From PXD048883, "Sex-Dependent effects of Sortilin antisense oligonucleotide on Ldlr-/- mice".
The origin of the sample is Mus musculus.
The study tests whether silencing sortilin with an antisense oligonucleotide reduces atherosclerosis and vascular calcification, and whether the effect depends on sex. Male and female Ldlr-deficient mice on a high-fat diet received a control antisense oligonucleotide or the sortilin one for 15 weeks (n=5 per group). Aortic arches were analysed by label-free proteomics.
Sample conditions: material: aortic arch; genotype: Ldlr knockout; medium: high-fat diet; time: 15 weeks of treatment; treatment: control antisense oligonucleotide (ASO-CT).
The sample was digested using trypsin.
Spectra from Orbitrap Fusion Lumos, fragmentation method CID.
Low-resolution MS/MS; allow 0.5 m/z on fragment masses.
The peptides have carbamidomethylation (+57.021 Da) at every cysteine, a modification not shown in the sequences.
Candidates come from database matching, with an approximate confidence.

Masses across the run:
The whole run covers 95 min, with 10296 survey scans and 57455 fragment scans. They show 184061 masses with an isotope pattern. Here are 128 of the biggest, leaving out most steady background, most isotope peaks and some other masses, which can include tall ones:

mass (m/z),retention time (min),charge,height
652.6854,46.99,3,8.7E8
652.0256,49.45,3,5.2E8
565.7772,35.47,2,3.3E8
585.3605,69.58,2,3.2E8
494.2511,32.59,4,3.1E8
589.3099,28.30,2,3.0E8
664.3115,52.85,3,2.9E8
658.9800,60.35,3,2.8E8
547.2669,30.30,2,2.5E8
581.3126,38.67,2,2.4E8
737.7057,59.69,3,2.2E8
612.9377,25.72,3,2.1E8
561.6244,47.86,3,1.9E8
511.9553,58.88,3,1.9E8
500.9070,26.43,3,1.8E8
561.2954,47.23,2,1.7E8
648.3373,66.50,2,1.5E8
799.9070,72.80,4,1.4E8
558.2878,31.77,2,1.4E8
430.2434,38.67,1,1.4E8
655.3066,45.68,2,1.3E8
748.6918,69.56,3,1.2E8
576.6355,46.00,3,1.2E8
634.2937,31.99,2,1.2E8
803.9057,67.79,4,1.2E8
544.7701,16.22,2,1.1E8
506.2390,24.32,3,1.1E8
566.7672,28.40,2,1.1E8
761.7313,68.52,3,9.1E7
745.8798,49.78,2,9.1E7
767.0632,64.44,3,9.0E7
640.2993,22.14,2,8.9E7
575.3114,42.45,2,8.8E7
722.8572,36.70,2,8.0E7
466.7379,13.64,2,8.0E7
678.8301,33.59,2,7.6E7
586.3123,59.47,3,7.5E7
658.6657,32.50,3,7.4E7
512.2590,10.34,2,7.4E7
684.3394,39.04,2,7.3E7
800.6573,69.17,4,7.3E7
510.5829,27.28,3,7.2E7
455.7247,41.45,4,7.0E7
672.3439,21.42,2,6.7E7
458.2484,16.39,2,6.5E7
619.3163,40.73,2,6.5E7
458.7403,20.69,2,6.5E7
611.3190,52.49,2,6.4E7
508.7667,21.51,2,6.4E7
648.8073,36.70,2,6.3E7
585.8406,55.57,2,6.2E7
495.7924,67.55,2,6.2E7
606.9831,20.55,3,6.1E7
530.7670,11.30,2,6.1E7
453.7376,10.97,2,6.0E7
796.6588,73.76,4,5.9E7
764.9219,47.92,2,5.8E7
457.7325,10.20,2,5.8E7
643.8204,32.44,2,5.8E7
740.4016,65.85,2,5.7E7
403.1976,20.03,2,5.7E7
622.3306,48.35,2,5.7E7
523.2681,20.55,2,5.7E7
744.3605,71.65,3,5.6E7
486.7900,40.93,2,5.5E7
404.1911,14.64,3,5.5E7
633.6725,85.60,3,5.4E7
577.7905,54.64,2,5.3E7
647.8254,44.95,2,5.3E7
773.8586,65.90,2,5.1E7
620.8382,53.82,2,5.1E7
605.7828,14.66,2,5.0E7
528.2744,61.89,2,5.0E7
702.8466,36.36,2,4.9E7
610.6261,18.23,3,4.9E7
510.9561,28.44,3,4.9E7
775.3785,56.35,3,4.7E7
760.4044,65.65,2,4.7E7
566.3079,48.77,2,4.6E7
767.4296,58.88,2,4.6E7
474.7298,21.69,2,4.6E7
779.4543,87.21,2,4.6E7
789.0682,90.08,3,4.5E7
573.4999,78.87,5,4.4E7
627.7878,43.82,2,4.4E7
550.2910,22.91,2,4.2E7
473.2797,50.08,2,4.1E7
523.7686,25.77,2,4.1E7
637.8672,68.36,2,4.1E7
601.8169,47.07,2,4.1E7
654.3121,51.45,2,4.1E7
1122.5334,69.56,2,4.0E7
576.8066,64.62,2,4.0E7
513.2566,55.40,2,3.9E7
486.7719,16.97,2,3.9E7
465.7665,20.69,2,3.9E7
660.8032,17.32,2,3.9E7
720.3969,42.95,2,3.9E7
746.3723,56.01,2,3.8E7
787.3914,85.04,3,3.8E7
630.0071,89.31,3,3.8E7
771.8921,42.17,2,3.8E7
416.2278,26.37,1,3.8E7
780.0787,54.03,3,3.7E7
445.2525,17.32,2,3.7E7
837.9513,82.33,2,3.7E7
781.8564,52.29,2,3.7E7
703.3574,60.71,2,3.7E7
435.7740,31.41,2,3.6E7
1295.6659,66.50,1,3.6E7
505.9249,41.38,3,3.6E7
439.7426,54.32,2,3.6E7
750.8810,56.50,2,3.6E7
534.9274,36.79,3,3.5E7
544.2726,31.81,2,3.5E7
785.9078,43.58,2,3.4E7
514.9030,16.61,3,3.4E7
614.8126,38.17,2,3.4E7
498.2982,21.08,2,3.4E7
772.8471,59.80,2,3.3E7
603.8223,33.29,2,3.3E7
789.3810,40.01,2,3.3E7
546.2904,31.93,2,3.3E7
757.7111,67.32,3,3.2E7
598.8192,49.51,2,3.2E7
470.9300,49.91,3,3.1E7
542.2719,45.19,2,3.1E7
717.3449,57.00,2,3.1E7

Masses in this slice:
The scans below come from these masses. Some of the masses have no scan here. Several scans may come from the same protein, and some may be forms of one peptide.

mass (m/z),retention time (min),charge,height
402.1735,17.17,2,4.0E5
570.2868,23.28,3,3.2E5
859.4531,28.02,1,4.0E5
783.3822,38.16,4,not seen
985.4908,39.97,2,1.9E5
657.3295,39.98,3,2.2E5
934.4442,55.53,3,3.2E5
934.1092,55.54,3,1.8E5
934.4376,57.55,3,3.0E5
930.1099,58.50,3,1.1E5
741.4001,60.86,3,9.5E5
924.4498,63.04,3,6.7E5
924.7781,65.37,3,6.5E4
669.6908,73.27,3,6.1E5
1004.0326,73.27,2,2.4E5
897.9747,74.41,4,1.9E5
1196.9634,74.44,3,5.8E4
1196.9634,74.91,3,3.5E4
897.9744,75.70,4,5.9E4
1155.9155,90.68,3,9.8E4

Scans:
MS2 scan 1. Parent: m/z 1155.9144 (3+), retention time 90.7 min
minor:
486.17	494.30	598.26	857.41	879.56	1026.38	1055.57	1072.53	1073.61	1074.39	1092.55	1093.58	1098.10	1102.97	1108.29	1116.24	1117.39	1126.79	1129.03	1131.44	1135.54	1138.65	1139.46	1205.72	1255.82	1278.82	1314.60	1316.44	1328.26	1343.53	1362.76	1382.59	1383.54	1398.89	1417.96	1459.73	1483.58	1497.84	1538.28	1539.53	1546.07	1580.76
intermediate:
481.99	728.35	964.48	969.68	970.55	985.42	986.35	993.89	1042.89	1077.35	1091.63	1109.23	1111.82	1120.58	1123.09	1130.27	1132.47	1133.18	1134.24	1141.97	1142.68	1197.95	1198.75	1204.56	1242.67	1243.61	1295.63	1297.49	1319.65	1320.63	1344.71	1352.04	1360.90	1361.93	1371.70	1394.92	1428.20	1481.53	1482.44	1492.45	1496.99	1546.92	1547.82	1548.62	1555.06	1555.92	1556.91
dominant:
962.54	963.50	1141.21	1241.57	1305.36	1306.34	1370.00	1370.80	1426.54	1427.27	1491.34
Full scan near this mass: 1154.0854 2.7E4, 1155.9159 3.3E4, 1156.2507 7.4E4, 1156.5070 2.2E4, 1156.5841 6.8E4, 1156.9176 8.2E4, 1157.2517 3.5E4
Assignment: AASQQEIEQSIETLNM[+15.9949]LMLDLEPASAAAPLHK
Estimated confidence: 0.75
Could also be: AASQQEIEQSIETLNMLM[+15.9949]LDLEPASAAAPLHK (0.25)
Same sequence; the site is what is uncertain.
From: Tensin-1 (Tns1, E9Q0S6)
Fragment ions (best match): 494.30 y4, 962.54 y10, 481.99 y10^2, 1091.63 y11, 1204.56 y12, 1319.65 y13, 969.68 y18^2, 1026.38 y19^2, 1141.21 y21^2, 1197.95 y22^2, 1241.57 y23^2, 1305.36 y24^2, 1370.00 y25^2, 1426.54 y26^2, 1555.06 y28^2, 486.17 b5, 728.35 b7, 857.41 b8, 985.42 b9, 1072.53 b10, 1314.60 b12, 598.26 b6-17, 963.50 y10 13C, 1092.55 y11 13C, 1205.72 y12 13C, 1320.63 y13 13C

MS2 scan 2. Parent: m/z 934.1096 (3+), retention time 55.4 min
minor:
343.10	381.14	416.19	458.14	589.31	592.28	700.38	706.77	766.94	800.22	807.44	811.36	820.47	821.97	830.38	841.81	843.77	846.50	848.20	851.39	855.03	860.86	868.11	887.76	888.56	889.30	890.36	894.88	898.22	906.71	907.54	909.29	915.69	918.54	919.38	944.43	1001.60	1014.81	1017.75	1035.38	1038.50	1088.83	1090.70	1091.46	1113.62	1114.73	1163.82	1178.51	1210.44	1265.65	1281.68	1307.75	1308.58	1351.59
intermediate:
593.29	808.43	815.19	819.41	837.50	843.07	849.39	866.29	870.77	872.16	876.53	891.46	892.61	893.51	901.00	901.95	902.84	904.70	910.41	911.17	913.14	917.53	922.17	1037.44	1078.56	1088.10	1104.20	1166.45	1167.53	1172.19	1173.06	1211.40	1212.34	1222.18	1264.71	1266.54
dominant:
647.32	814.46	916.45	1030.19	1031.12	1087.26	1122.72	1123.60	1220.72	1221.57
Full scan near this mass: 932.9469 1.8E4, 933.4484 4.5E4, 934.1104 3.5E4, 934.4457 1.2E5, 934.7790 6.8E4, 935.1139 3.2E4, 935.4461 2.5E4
Assignment: VSSSPVANGM[+15.9949]ASGSSTVSFSHTLPDFSK
Estimated confidence: 0.99
From: Tensin-1 (Tns1, E9Q0S6)
Fragment ions: 381.14 y3, 593.29 y5, 807.44 y7, 944.43 y8, 1178.51 y10, 849.39 y16^2, 892.61 y17^2, 1001.60 y19^2, 1030.19 y20^2, 1087.26 y21^2, 1122.72 y22^2, 1172.19 y23^2, 1220.72 y24^2, 814.46 y24^3, 1307.75 y26^2, 458.14 b5, 1210.44 b25^2, 343.10 b4-18, 876.53 b19-18^2

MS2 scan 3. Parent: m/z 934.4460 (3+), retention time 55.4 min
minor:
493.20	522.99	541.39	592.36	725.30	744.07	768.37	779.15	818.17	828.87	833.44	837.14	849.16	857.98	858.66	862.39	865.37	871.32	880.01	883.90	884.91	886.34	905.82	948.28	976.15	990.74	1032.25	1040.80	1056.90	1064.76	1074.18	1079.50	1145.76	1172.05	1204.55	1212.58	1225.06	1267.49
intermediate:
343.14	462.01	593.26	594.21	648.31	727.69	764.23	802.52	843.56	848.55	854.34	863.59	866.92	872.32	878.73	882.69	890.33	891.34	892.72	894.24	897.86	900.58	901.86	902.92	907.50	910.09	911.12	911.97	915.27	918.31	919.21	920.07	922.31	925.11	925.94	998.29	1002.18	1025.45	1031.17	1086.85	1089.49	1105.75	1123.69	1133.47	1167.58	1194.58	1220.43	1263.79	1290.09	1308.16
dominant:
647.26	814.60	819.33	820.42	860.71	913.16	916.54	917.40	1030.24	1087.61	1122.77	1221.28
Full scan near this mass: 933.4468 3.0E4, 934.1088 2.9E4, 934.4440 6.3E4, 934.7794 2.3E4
Assignment: VSSSPVANGM[+15.9949]ASGSSTVSFSHTLPDFSK at M+1
Estimated confidence: 0.85
From: Tensin-1 (Tns1, E9Q0S6)
Fragment ions: 593.26 y5, 849.16 y16^2, 892.72 y17^2, 1030.24 y20^2, 1122.77 y22^2, 1172.05 y23^2, 343.14 b4-18

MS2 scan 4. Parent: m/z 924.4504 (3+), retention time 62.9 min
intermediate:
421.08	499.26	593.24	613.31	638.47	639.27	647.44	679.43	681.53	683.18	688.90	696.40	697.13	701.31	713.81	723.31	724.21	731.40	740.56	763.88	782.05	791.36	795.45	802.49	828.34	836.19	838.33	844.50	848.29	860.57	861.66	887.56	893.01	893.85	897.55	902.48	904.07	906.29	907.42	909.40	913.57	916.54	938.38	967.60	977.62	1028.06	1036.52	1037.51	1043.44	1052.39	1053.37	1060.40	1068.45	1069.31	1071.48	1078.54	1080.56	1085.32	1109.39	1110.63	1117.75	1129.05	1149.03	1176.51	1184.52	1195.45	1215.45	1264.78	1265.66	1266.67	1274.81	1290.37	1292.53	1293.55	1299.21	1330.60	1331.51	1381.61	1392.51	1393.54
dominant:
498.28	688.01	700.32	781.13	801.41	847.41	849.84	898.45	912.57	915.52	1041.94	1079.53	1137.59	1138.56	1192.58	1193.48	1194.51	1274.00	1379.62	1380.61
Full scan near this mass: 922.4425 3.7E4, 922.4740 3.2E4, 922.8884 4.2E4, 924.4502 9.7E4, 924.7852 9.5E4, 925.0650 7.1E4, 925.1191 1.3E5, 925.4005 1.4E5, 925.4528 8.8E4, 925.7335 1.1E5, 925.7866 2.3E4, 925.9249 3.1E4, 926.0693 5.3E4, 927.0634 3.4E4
Assignment: IQGMEHLENGPSVSVDYNTSDPLIR
Estimated confidence: 0.99
From: Tensin-1 (Tns1, E9Q0S6)
Fragment ions: 498.28 y4, 613.31 y5, 700.32 y6, 801.41 y7, 915.52 y8, 1078.54 y9, 1193.48 y10, 1292.53 y11, 1379.62 y12, 860.57 y16^2, 1265.66 y23^2, 938.38 b8, 1052.39 b9, 1109.39 b10, 647.44 b12^2, 1392.51 b13, 847.41 b16^2, 1036.52 b19^2, 1137.59 b21^2, 1299.21 b24^2, 898.45 y8-17, 1176.51 y10-17, 791.36 b7-18, 688.01 b13-18^2, 499.26 y4 13C, 701.31 y6 13C, 802.49 y7 13C, 916.54 y8 13C, 1053.37 b9 13C, 1194.51 y10 13C, 1380.61 y12 13C, 1393.54 b13 13C

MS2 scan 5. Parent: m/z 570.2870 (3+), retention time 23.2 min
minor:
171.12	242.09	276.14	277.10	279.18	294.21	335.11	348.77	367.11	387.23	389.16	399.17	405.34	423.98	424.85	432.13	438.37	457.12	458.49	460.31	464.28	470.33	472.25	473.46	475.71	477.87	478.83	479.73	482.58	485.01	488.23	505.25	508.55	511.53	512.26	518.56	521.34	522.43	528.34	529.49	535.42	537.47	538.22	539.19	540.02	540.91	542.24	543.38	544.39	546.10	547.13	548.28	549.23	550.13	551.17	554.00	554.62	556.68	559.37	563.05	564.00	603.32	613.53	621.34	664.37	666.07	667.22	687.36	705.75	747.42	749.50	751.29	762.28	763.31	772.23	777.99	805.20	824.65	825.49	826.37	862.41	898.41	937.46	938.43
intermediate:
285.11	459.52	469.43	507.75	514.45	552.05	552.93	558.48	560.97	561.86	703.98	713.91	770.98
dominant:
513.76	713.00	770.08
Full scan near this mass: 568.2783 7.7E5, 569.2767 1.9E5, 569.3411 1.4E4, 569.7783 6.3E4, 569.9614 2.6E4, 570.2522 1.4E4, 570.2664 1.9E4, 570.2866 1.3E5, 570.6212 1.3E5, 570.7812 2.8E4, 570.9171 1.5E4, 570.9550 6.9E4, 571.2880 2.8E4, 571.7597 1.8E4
Assignment: AVNPTM[+15.9949]AAPGSPSLSHR
Estimated confidence: 0.99
From: Tensin-1 (Tns1, E9Q0S6)
Fragment ions: 399.17 y3, 512.26 y4, 937.46 y9, 469.43 y9^2, 713.00 y14^2, 475.71 y14^3, 770.08 y15^2, 513.76 y15^3, 171.12 b2, 285.11 b3, 703.98 y14-18^2

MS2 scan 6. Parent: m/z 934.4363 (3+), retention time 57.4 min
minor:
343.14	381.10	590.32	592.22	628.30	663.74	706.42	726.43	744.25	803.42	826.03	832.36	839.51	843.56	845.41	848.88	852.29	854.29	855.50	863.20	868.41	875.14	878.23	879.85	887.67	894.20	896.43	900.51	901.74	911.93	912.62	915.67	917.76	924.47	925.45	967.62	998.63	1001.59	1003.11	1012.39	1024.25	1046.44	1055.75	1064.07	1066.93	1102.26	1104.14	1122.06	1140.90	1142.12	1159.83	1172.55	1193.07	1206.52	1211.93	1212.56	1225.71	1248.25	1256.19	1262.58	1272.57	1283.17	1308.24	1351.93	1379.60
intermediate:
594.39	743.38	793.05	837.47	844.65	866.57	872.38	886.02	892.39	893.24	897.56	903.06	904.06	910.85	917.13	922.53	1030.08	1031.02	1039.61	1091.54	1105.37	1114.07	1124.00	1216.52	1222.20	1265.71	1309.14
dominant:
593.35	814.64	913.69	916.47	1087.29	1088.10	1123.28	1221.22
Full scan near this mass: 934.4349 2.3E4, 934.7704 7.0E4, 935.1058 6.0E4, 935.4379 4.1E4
Against scan 2, the neutral mass is about 0.98 Da heavier. The peaks in common include that scan's y5, y17^2, y20^2, y21^2, y23^2, y24^2, y24^3 and y26^2.
Assignment: VSSSPVAN[+0.9840]GM[+15.9949]ASGSSTVSFSHTLPDFSK
Estimated confidence: 0.98
From: Tensin-1 (Tns1, E9Q0S6)
Fragment ions: 381.10 y3, 593.35 y5, 706.42 y6, 1265.71 y11, 848.88 y16^2, 892.39 y17^2, 1030.08 y20^2, 1087.29 y21^2, 1123.28 y22^2, 1172.55 y23^2, 1221.22 y24^2, 814.64 y24^3, 843.56 y25^3, 1308.24 y26^2, 1351.93 y27^2, 901.74 y27^3, 628.30 b7, 743.38 b8, 886.02 b19^2, 343.14 b4-18, 726.43 b8-17, 803.42 b18-18^2, 1039.61 b22-18^2, 1001.59 y19^2 or b11-17, 1105.37 b12 or b23^2, 594.39 y5 13C

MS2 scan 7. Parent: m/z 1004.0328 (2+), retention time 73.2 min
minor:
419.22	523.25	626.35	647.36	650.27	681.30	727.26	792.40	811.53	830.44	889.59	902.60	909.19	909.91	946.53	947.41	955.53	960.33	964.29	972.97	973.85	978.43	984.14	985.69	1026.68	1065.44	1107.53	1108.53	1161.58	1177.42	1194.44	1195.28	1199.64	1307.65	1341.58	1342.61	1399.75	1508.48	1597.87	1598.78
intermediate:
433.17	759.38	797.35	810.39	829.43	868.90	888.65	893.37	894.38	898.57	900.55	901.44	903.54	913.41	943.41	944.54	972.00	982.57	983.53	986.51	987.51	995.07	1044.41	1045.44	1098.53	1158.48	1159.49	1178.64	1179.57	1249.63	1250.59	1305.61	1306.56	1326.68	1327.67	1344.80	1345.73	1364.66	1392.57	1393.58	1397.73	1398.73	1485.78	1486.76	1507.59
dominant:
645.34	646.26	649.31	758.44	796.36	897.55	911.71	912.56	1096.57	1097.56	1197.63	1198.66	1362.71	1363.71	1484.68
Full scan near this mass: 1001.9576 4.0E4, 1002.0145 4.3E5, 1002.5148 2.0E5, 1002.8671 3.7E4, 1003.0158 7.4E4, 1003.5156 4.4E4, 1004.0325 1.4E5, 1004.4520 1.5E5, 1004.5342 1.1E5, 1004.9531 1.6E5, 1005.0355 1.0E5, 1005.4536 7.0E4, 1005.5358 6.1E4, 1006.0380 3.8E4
Assignment: PSPQLSAETPVAALPEFPR
Estimated confidence: 0.99
From: Tensin-1 (Tns1, E9Q0S6)
Fragment ions: 419.22 y3, 645.34 y5, 758.44 y6, 829.43 y7, 900.55 y8, 1096.57 y10, 1197.63 y11, 1326.68 y12, 1397.73 y13, 1484.68 y14, 1597.87 y15, 955.53 y18^2, 523.25 b5, 681.30 b7, 810.39 b8, 1107.53 b11, 1178.64 b12, 1249.63 b13, 1362.71 b14, 792.40 b8-18, 893.37 b9-18, 894.38 b9-17, 1161.58 b12-17, 995.07 p-18^2, 646.26 y5 13C, 759.38 y6 13C, 811.53 b8 13C, 830.44 y7 13C, 901.44 y8 13C, 1097.56 y10 13C, 1108.53 b11 13C, 1250.59 b13 13C, 1363.71 b14 13C, 1398.73 y13 13C, 1485.78 y14 13C, 1598.78 y15 13C

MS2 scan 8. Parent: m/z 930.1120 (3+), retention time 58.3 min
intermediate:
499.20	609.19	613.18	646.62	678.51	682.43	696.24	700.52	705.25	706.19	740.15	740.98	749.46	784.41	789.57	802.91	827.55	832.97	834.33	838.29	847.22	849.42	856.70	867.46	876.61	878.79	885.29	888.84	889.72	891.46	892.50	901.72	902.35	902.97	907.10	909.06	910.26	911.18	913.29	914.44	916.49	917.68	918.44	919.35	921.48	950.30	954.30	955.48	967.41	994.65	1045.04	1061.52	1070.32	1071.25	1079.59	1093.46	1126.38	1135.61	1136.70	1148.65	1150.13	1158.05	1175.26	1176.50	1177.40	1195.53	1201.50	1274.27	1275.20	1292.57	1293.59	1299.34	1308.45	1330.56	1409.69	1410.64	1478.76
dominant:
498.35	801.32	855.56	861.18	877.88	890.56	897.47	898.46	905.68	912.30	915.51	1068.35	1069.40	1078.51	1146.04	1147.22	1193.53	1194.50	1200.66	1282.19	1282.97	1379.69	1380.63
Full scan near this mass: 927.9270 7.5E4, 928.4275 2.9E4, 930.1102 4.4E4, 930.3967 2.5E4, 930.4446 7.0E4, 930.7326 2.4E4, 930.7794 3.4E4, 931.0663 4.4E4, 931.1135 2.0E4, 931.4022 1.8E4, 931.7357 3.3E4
Relative to scan 4, this peptide measures about 16.98 Da heavier. The peaks in common include that scan's y4, y7, y8, y9, y10, y11 and y12. Shifted by that mass, divided by the ion's charge: that scan's b9 to 1069.40, b10 to 1126.38, b13 to 1409.69, b19^2 to 1045.04, b21^2 to 1146.04.
Assignment: IQGM[+15.9949]EHLEN[+0.9840]GPSVSVDYNTSDPLIR
Estimated confidence: 0.70
Could also be: IQ[+0.9840]GM[+15.9949]EHLENGPSVSVDYNTSDPLIR (0.10)
Same sequence; the site is what is uncertain.
From: Tensin-1 (Tns1, E9Q0S6), if the peptide is right
Fragment ions (best match): 498.35 y4, 801.32 y7, 915.51 y8, 1078.51 y9, 1193.53 y10, 1292.57 y11, 1379.69 y12, 1478.76 y13, 918.44 y17^2, 1274.27 y23^2, 1069.40 b9, 1126.38 b10, 1409.69 b13, 705.25 b13^2, 994.65 b18^2, 1045.04 b19^2, 1146.04 b21^2, 784.41 y7-17, 898.46 y8-17, 1061.52 y9-17, 499.20 y4 13C, 916.49 y8 13C, 1070.32 b9 13C, 1079.59 y9 13C, 1293.59 y11 13C, 1380.63 y12 13C, 1410.64 b13 13C

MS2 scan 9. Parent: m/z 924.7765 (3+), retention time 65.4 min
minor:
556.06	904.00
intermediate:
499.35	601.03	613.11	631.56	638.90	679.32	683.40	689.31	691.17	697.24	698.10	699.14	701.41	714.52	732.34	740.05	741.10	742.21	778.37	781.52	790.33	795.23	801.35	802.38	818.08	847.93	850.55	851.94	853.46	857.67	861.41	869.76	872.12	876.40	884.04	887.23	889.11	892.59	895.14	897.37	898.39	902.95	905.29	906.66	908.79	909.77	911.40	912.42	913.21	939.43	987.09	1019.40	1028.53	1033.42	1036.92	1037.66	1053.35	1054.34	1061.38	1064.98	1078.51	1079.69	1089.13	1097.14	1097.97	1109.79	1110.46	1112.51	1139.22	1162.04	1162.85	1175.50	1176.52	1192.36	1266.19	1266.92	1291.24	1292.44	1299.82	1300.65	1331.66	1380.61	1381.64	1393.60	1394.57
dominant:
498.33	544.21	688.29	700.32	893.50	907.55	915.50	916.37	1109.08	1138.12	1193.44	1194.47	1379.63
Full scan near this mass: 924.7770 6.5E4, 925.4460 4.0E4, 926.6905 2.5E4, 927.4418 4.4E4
Against scan 4, the neutral mass is about 0.98 Da heavier. The peaks in common include that scan's b19^2, y4, y6, y7, y8, y9, y10 and y12.
Assignment: IQGMEHLEN[+0.9840]GPSVSVDYNTSDPLIR
Estimated confidence: 0.60
Could also be: IQ[+0.9840]GMEHLENGPSVSVDYNTSDPLIR (0.25)
Same sequence; the site is what is uncertain.
From: Tensin-1 (Tns1, E9Q0S6)
Fragment ions (best match): 498.33 y4, 700.32 y6, 801.35 y7, 915.50 y8, 1078.51 y9, 1193.44 y10, 1379.63 y12, 740.05 y13^2, 1266.19 y23^2, 1053.35 b9, 1110.46 b10, 1393.60 b13, 697.24 b13^2, 790.33 b15^2, 847.93 b16^2, 1036.92 b19^2, 1138.12 b21^2, 1299.82 b24^2, 898.39 y8-17, 1175.50 y10-18, 1176.52 y10-17, 688.29 b13-18^2, 499.35 y4 13C, 701.41 y6 13C, 916.37 y8 13C, 1194.47 y10 13C, 1380.61 y12 13C, 1394.57 b13 13C

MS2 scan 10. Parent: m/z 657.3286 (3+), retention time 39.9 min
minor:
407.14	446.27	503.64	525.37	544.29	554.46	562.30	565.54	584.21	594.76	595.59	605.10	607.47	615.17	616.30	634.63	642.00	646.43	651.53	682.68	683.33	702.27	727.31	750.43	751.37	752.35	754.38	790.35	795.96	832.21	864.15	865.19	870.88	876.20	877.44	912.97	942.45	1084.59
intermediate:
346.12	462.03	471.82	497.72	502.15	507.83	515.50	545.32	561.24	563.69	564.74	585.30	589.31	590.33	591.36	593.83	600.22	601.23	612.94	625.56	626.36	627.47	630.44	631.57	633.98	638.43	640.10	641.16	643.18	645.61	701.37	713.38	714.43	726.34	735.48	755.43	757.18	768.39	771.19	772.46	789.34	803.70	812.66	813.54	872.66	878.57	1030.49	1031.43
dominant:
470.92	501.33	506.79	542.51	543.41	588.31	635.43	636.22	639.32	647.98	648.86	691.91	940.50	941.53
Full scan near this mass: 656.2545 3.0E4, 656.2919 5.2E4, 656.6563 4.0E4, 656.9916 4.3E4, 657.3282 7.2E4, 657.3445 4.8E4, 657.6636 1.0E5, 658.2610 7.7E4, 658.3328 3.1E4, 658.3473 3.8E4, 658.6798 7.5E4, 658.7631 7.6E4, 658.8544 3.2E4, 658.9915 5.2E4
Assignment: TDEPVSGATTAPAALSPQEK
Estimated confidence: 0.99
From: Tensin-1 (Tns1, E9Q0S6)
Fragment ions: 501.33 y4, 588.31 y5, 701.37 y6, 772.46 y7, 940.50 y9, 470.92 y9^2, 607.47 y12^2, 877.44 y18^2, 346.12 b3, 1030.49 b11, 635.43 b14^2, 691.91 b15^2, 735.48 b16^2, 754.38 y7-18, 755.43 y7-17 or y16-18^2, 589.31 y5 13C, 702.27 y6 13C, 941.53 y9 13C, 1031.43 b11 13C

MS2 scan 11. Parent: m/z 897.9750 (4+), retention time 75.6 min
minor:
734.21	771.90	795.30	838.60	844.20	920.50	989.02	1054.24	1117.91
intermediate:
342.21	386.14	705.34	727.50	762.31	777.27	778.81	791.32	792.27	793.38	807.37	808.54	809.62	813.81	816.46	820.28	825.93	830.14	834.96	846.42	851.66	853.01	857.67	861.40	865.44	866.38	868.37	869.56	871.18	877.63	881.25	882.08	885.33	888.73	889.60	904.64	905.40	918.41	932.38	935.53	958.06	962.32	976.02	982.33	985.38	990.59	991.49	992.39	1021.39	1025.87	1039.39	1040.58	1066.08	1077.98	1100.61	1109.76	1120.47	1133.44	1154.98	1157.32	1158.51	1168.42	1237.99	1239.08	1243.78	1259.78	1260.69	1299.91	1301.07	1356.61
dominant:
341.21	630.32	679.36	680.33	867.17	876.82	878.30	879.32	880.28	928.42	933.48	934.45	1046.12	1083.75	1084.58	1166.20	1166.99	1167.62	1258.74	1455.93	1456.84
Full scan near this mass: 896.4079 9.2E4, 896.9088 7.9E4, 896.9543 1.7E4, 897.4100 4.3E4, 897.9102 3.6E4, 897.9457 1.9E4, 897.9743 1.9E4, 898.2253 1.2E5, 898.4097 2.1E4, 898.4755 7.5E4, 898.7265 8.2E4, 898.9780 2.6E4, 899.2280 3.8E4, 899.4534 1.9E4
Assignment: SPASSTFLPSPHSSAGPQEPPASLPGLIAQPQLPPK
Estimated confidence: 0.90
From: Tensin-1 (Tns1, E9Q0S6)
Fragment ions: 341.21 y3, 679.36 y6, 807.37 y7, 878.30 y8, 991.49 y9, 1258.74 y12, 791.32 b8, 933.48 b19^2, 1066.08 b22^2, 1109.76 b23^2, 1166.20 b24^2, 1299.91 b27^2, 1455.93 b30^2, 680.33 y6 13C, 792.27 b8 13C, 879.32 y8 13C, 992.39 y9 13C, 1259.78 y12 13C

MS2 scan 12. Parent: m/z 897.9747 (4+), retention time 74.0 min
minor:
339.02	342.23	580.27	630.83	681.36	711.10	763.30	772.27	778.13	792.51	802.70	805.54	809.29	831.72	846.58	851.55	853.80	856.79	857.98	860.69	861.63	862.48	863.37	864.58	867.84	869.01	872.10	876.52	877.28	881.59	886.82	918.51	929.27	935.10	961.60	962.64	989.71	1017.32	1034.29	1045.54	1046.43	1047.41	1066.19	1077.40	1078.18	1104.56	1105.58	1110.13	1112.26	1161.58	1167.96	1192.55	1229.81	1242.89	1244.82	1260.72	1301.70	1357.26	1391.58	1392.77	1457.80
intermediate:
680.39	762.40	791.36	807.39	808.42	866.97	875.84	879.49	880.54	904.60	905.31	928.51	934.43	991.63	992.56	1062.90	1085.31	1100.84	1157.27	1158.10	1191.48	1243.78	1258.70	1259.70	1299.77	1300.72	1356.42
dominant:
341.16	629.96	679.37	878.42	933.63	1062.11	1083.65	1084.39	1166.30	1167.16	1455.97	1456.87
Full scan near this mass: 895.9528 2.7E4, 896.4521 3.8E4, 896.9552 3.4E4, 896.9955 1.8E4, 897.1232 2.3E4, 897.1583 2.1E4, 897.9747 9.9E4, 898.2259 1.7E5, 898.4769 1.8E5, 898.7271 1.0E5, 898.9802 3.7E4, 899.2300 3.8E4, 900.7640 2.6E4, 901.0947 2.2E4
Same precursor as scan 11, but 2 min earlier. Shared peaks include scan 11's b27^2, b30^2, y3, y6, y7, y8, y9 and y12.
Assignment: SPASSTFLPSPHSSAGPQEPPASLPGLIAQPQLPPK
Estimated confidence: 0.90
From: Tensin-1 (Tns1, E9Q0S6)
Fragment ions: 341.16 y3, 679.37 y6, 807.39 y7, 878.42 y8, 991.63 y9, 1104.56 y10, 1161.58 y11, 1258.70 y12, 629.96 y12^2, 862.48 y17^2, 791.36 b8, 1066.19 b22^2, 1166.30 b24^2, 1299.77 b27^2, 1356.42 b28^2, 1455.97 b30^2, 1191.48 b12-18, 933.63 b19^2 or y28^3, 680.39 y6 13C, 792.51 b8 13C, 808.42 y7 13C, 1192.55 b12-18 13C

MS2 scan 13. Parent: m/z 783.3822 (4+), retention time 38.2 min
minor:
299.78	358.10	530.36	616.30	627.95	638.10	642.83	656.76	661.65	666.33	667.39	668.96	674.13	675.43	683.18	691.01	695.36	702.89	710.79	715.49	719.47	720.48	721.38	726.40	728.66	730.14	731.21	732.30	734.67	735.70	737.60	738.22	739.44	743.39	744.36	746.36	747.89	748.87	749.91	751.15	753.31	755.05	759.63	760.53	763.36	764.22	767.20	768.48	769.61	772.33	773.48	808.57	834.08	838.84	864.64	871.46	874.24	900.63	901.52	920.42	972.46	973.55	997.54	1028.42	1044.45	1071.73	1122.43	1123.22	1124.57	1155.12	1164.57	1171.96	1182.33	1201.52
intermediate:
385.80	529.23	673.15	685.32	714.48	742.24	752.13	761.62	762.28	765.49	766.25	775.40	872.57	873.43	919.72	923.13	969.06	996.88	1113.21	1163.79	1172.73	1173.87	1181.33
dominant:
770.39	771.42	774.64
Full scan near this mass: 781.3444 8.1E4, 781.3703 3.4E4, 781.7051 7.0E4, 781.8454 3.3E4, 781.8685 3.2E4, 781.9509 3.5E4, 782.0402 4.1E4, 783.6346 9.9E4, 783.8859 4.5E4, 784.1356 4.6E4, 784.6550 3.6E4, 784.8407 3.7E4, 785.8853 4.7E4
Assignment: QVM[+15.9949]GPSGPGFHGNVVSGHPASAATTPGSPSLGR
Estimated confidence: 0.98
From: Tensin-1 (Tns1, E9Q0S6)
Fragment ions: 770.39 y8, 871.46 y9, 972.46 y10, 1201.52 y13, 685.32 y15^2, 919.72 y30^3, 872.57 b18-18^2, 742.24 a8, 385.80 y8^2 or b8^2, 529.23 y5 or b5, 1181.33 y25^2 or b25^2, 771.42 y8 13C

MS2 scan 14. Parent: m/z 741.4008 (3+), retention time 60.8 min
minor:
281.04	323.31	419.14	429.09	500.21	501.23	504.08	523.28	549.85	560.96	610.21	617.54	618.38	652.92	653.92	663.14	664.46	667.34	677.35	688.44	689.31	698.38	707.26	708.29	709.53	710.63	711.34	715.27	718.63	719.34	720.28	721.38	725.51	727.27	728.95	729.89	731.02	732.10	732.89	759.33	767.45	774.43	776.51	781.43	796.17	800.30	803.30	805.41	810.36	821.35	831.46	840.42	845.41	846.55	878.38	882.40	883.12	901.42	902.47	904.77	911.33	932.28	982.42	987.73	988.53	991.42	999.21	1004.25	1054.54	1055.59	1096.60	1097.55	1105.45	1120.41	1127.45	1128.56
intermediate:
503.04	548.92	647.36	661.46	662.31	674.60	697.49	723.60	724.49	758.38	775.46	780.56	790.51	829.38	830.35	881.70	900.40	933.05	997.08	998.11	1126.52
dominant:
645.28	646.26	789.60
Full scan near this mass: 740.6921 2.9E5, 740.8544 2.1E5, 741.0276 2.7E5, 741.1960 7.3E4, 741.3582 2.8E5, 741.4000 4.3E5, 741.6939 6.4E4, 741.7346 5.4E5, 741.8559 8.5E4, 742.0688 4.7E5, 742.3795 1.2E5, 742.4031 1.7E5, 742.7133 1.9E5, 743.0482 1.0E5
Against scan 7, the neutral mass is about 215.13 Da heavier. Recurring here: that scan's y3, y5, y6, y7, y8 and y10.
Assignment: SKPSPQLSAETPVAALPEFPR
Estimated confidence: 0.90
From: Tensin-1 (Tns1, E9Q0S6)
Fragment ions: 419.14 y3, 645.28 y5, 758.38 y6, 829.38 y7, 900.40 y8, 1096.60 y10, 548.92 y10^2, 1126.52 b11, 697.49 b14^2, 732.89 b15^2, 789.60 b16^2, 882.40 y8-18, 878.38 b9-18, 688.44 b14-18^2, 780.56 b16-18^2, 646.26 y5 13C, 759.33 y6 13C, 830.35 y7 13C, 901.42 y8 13C, 1097.55 y10 13C, 1127.45 b11 13C

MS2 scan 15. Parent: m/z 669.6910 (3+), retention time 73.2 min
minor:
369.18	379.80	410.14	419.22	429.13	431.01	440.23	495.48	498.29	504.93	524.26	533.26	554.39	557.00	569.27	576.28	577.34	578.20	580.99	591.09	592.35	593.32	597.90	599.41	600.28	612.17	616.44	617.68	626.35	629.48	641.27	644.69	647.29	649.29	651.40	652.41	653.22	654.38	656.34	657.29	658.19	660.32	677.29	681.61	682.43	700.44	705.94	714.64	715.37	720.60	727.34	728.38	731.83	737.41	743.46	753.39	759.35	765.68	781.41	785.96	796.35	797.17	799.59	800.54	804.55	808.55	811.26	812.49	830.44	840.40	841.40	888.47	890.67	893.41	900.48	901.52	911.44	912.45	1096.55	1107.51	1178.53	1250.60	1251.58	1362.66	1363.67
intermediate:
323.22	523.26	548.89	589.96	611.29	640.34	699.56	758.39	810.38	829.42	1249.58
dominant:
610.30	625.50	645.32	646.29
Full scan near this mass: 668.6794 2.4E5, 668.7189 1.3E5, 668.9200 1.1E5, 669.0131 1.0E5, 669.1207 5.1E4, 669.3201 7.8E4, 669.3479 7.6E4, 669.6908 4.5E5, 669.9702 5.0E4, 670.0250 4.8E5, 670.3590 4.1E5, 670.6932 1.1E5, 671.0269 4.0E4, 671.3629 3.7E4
The same neutral mass as scan 7, at another charge and at about the same time. The peaks in common include that scan's b13, b14, y3, y5, y6, y7, y8 and y10.
Assignment: PSPQLSAETPVAALPEFPR
Estimated confidence: 0.99
From: Tensin-1 (Tns1, E9Q0S6)
Fragment ions: 419.22 y3, 645.32 y5, 323.22 y5^2, 758.39 y6, 829.42 y7, 900.48 y8, 1096.55 y10, 548.89 y10^2, 599.41 y11^2, 699.56 y13^2, 410.14 b4, 523.26 b5, 610.30 b6, 810.38 b8, 911.44 b9, 1107.51 b11, 1178.53 b12, 589.96 b12^2, 1249.58 b13, 625.50 b13^2, 1362.66 b14, 893.41 b9-18, 524.26 b5 13C, 611.29 b6 13C, 646.29 y5 13C, 759.35 y6 13C, 811.26 b8 13C, 830.44 y7 13C, 901.52 y8 13C, 912.45 b9 13C, 1250.60 b13 13C, 1363.67 b14 13C

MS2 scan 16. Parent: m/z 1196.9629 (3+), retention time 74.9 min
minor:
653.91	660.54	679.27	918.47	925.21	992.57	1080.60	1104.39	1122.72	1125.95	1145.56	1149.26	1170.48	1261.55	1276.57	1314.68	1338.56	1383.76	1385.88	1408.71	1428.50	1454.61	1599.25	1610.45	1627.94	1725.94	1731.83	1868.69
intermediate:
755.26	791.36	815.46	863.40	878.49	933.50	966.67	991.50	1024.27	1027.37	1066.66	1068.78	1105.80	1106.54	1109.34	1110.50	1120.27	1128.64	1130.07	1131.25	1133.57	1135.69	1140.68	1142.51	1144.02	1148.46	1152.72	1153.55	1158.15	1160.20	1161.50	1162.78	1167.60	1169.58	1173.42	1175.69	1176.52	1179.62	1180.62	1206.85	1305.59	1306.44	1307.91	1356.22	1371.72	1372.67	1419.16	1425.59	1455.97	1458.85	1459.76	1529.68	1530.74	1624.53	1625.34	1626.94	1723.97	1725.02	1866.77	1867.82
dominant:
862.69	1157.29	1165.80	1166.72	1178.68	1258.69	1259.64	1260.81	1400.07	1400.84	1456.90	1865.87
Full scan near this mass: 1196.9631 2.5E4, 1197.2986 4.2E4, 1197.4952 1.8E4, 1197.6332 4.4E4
The same neutral mass as scan 12, at another charge. The peaks in common include that scan's b28^2, b30^2, y6, y8, y9, y11, y12 and y17^2.
Assignment: SPASSTFLPSPHSSAGPQEPPASLPGLIAQPQLPPK
Estimated confidence: 0.90
From: Tensin-1 (Tns1, E9Q0S6)
Fragment ions: 679.27 y6, 878.49 y8, 991.50 y9, 1161.50 y11, 1258.69 y12, 1371.72 y13, 1458.85 y14, 1626.94 y16, 1723.97 y17, 862.69 y17^2, 1307.91 y26^2, 1400.07 y28^2, 791.36 b8, 1383.76 b14, 1454.61 b15, 1865.87 b19, 1165.80 b24^2, 1356.22 b28^2, 1455.97 b30^2, 1157.29 b24-18^2, 933.50 b19^2 or y28^3, 1529.68 y30^2 or y15, 992.57 y9 13C, 1259.64 y12 13C, 1372.67 y13 13C, 1459.76 y14 13C, 1627.94 y16 13C, 1725.02 y17 13C, 1866.77 b19 13C

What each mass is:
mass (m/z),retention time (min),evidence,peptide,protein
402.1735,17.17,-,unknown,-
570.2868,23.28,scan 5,AVNPTM[+15.9949]AAPGSPSLSHR,Tns1
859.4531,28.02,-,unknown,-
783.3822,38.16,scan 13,QVM[+15.9949]GPSGPGFHGNVVSGHPASAATTPGSPSLGR,Tns1
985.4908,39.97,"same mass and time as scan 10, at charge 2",TDEPVSGATTAPAALSPQEK,Tns1
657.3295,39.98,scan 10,TDEPVSGATTAPAALSPQEK,Tns1
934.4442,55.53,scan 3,VSSSPVANGM[+15.9949]ASGSSTVSFSHTLPDFSK at M+1,Tns1
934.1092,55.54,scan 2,VSSSPVANGM[+15.9949]ASGSSTVSFSHTLPDFSK,Tns1
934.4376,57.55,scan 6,VSSSPVAN[+0.9840]GM[+15.9949]ASGSSTVSFSHTLPDFSK,Tns1
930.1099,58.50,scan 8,IQGM[+15.9949]EHLEN[+0.9840]GPSVSVDYNTSDPLIR (uncertain),"Tns1, if the peptide is right"
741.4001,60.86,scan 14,SKPSPQLSAETPVAALPEFPR,Tns1
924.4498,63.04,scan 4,IQGMEHLENGPSVSVDYNTSDPLIR,Tns1
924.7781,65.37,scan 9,IQGMEHLEN[+0.9840]GPSVSVDYNTSDPLIR (site uncertain),Tns1
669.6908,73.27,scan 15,PSPQLSAETPVAALPEFPR,Tns1
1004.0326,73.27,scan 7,PSPQLSAETPVAALPEFPR,Tns1
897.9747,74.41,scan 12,SPASSTFLPSPHSSAGPQEPPASLPGLIAQPQLPPK,Tns1
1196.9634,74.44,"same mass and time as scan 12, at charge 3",SPASSTFLPSPHSSAGPQEPPASLPGLIAQPQLPPK,Tns1
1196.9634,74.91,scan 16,SPASSTFLPSPHSSAGPQEPPASLPGLIAQPQLPPK,Tns1
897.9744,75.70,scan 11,SPASSTFLPSPHSSAGPQEPPASLPGLIAQPQLPPK,Tns1
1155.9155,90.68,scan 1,AASQQEIEQSIETLNM[+15.9949]LMLDLEPASAAAPLHK (site uncertain),Tns1

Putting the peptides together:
- Scans 1, 2, 3, 4, 5, 6, 7, 9, 10, 11, 12, 13, 14, 15 and 16: 9 peptides of Tensin-1 (Tns1, E9Q0S6). These scans cover residues 482-506, 589-608, 844-896, 971-1006, 1353-1402 and 1565-1592 of its 1888 residues. Scan 8 may belong here too.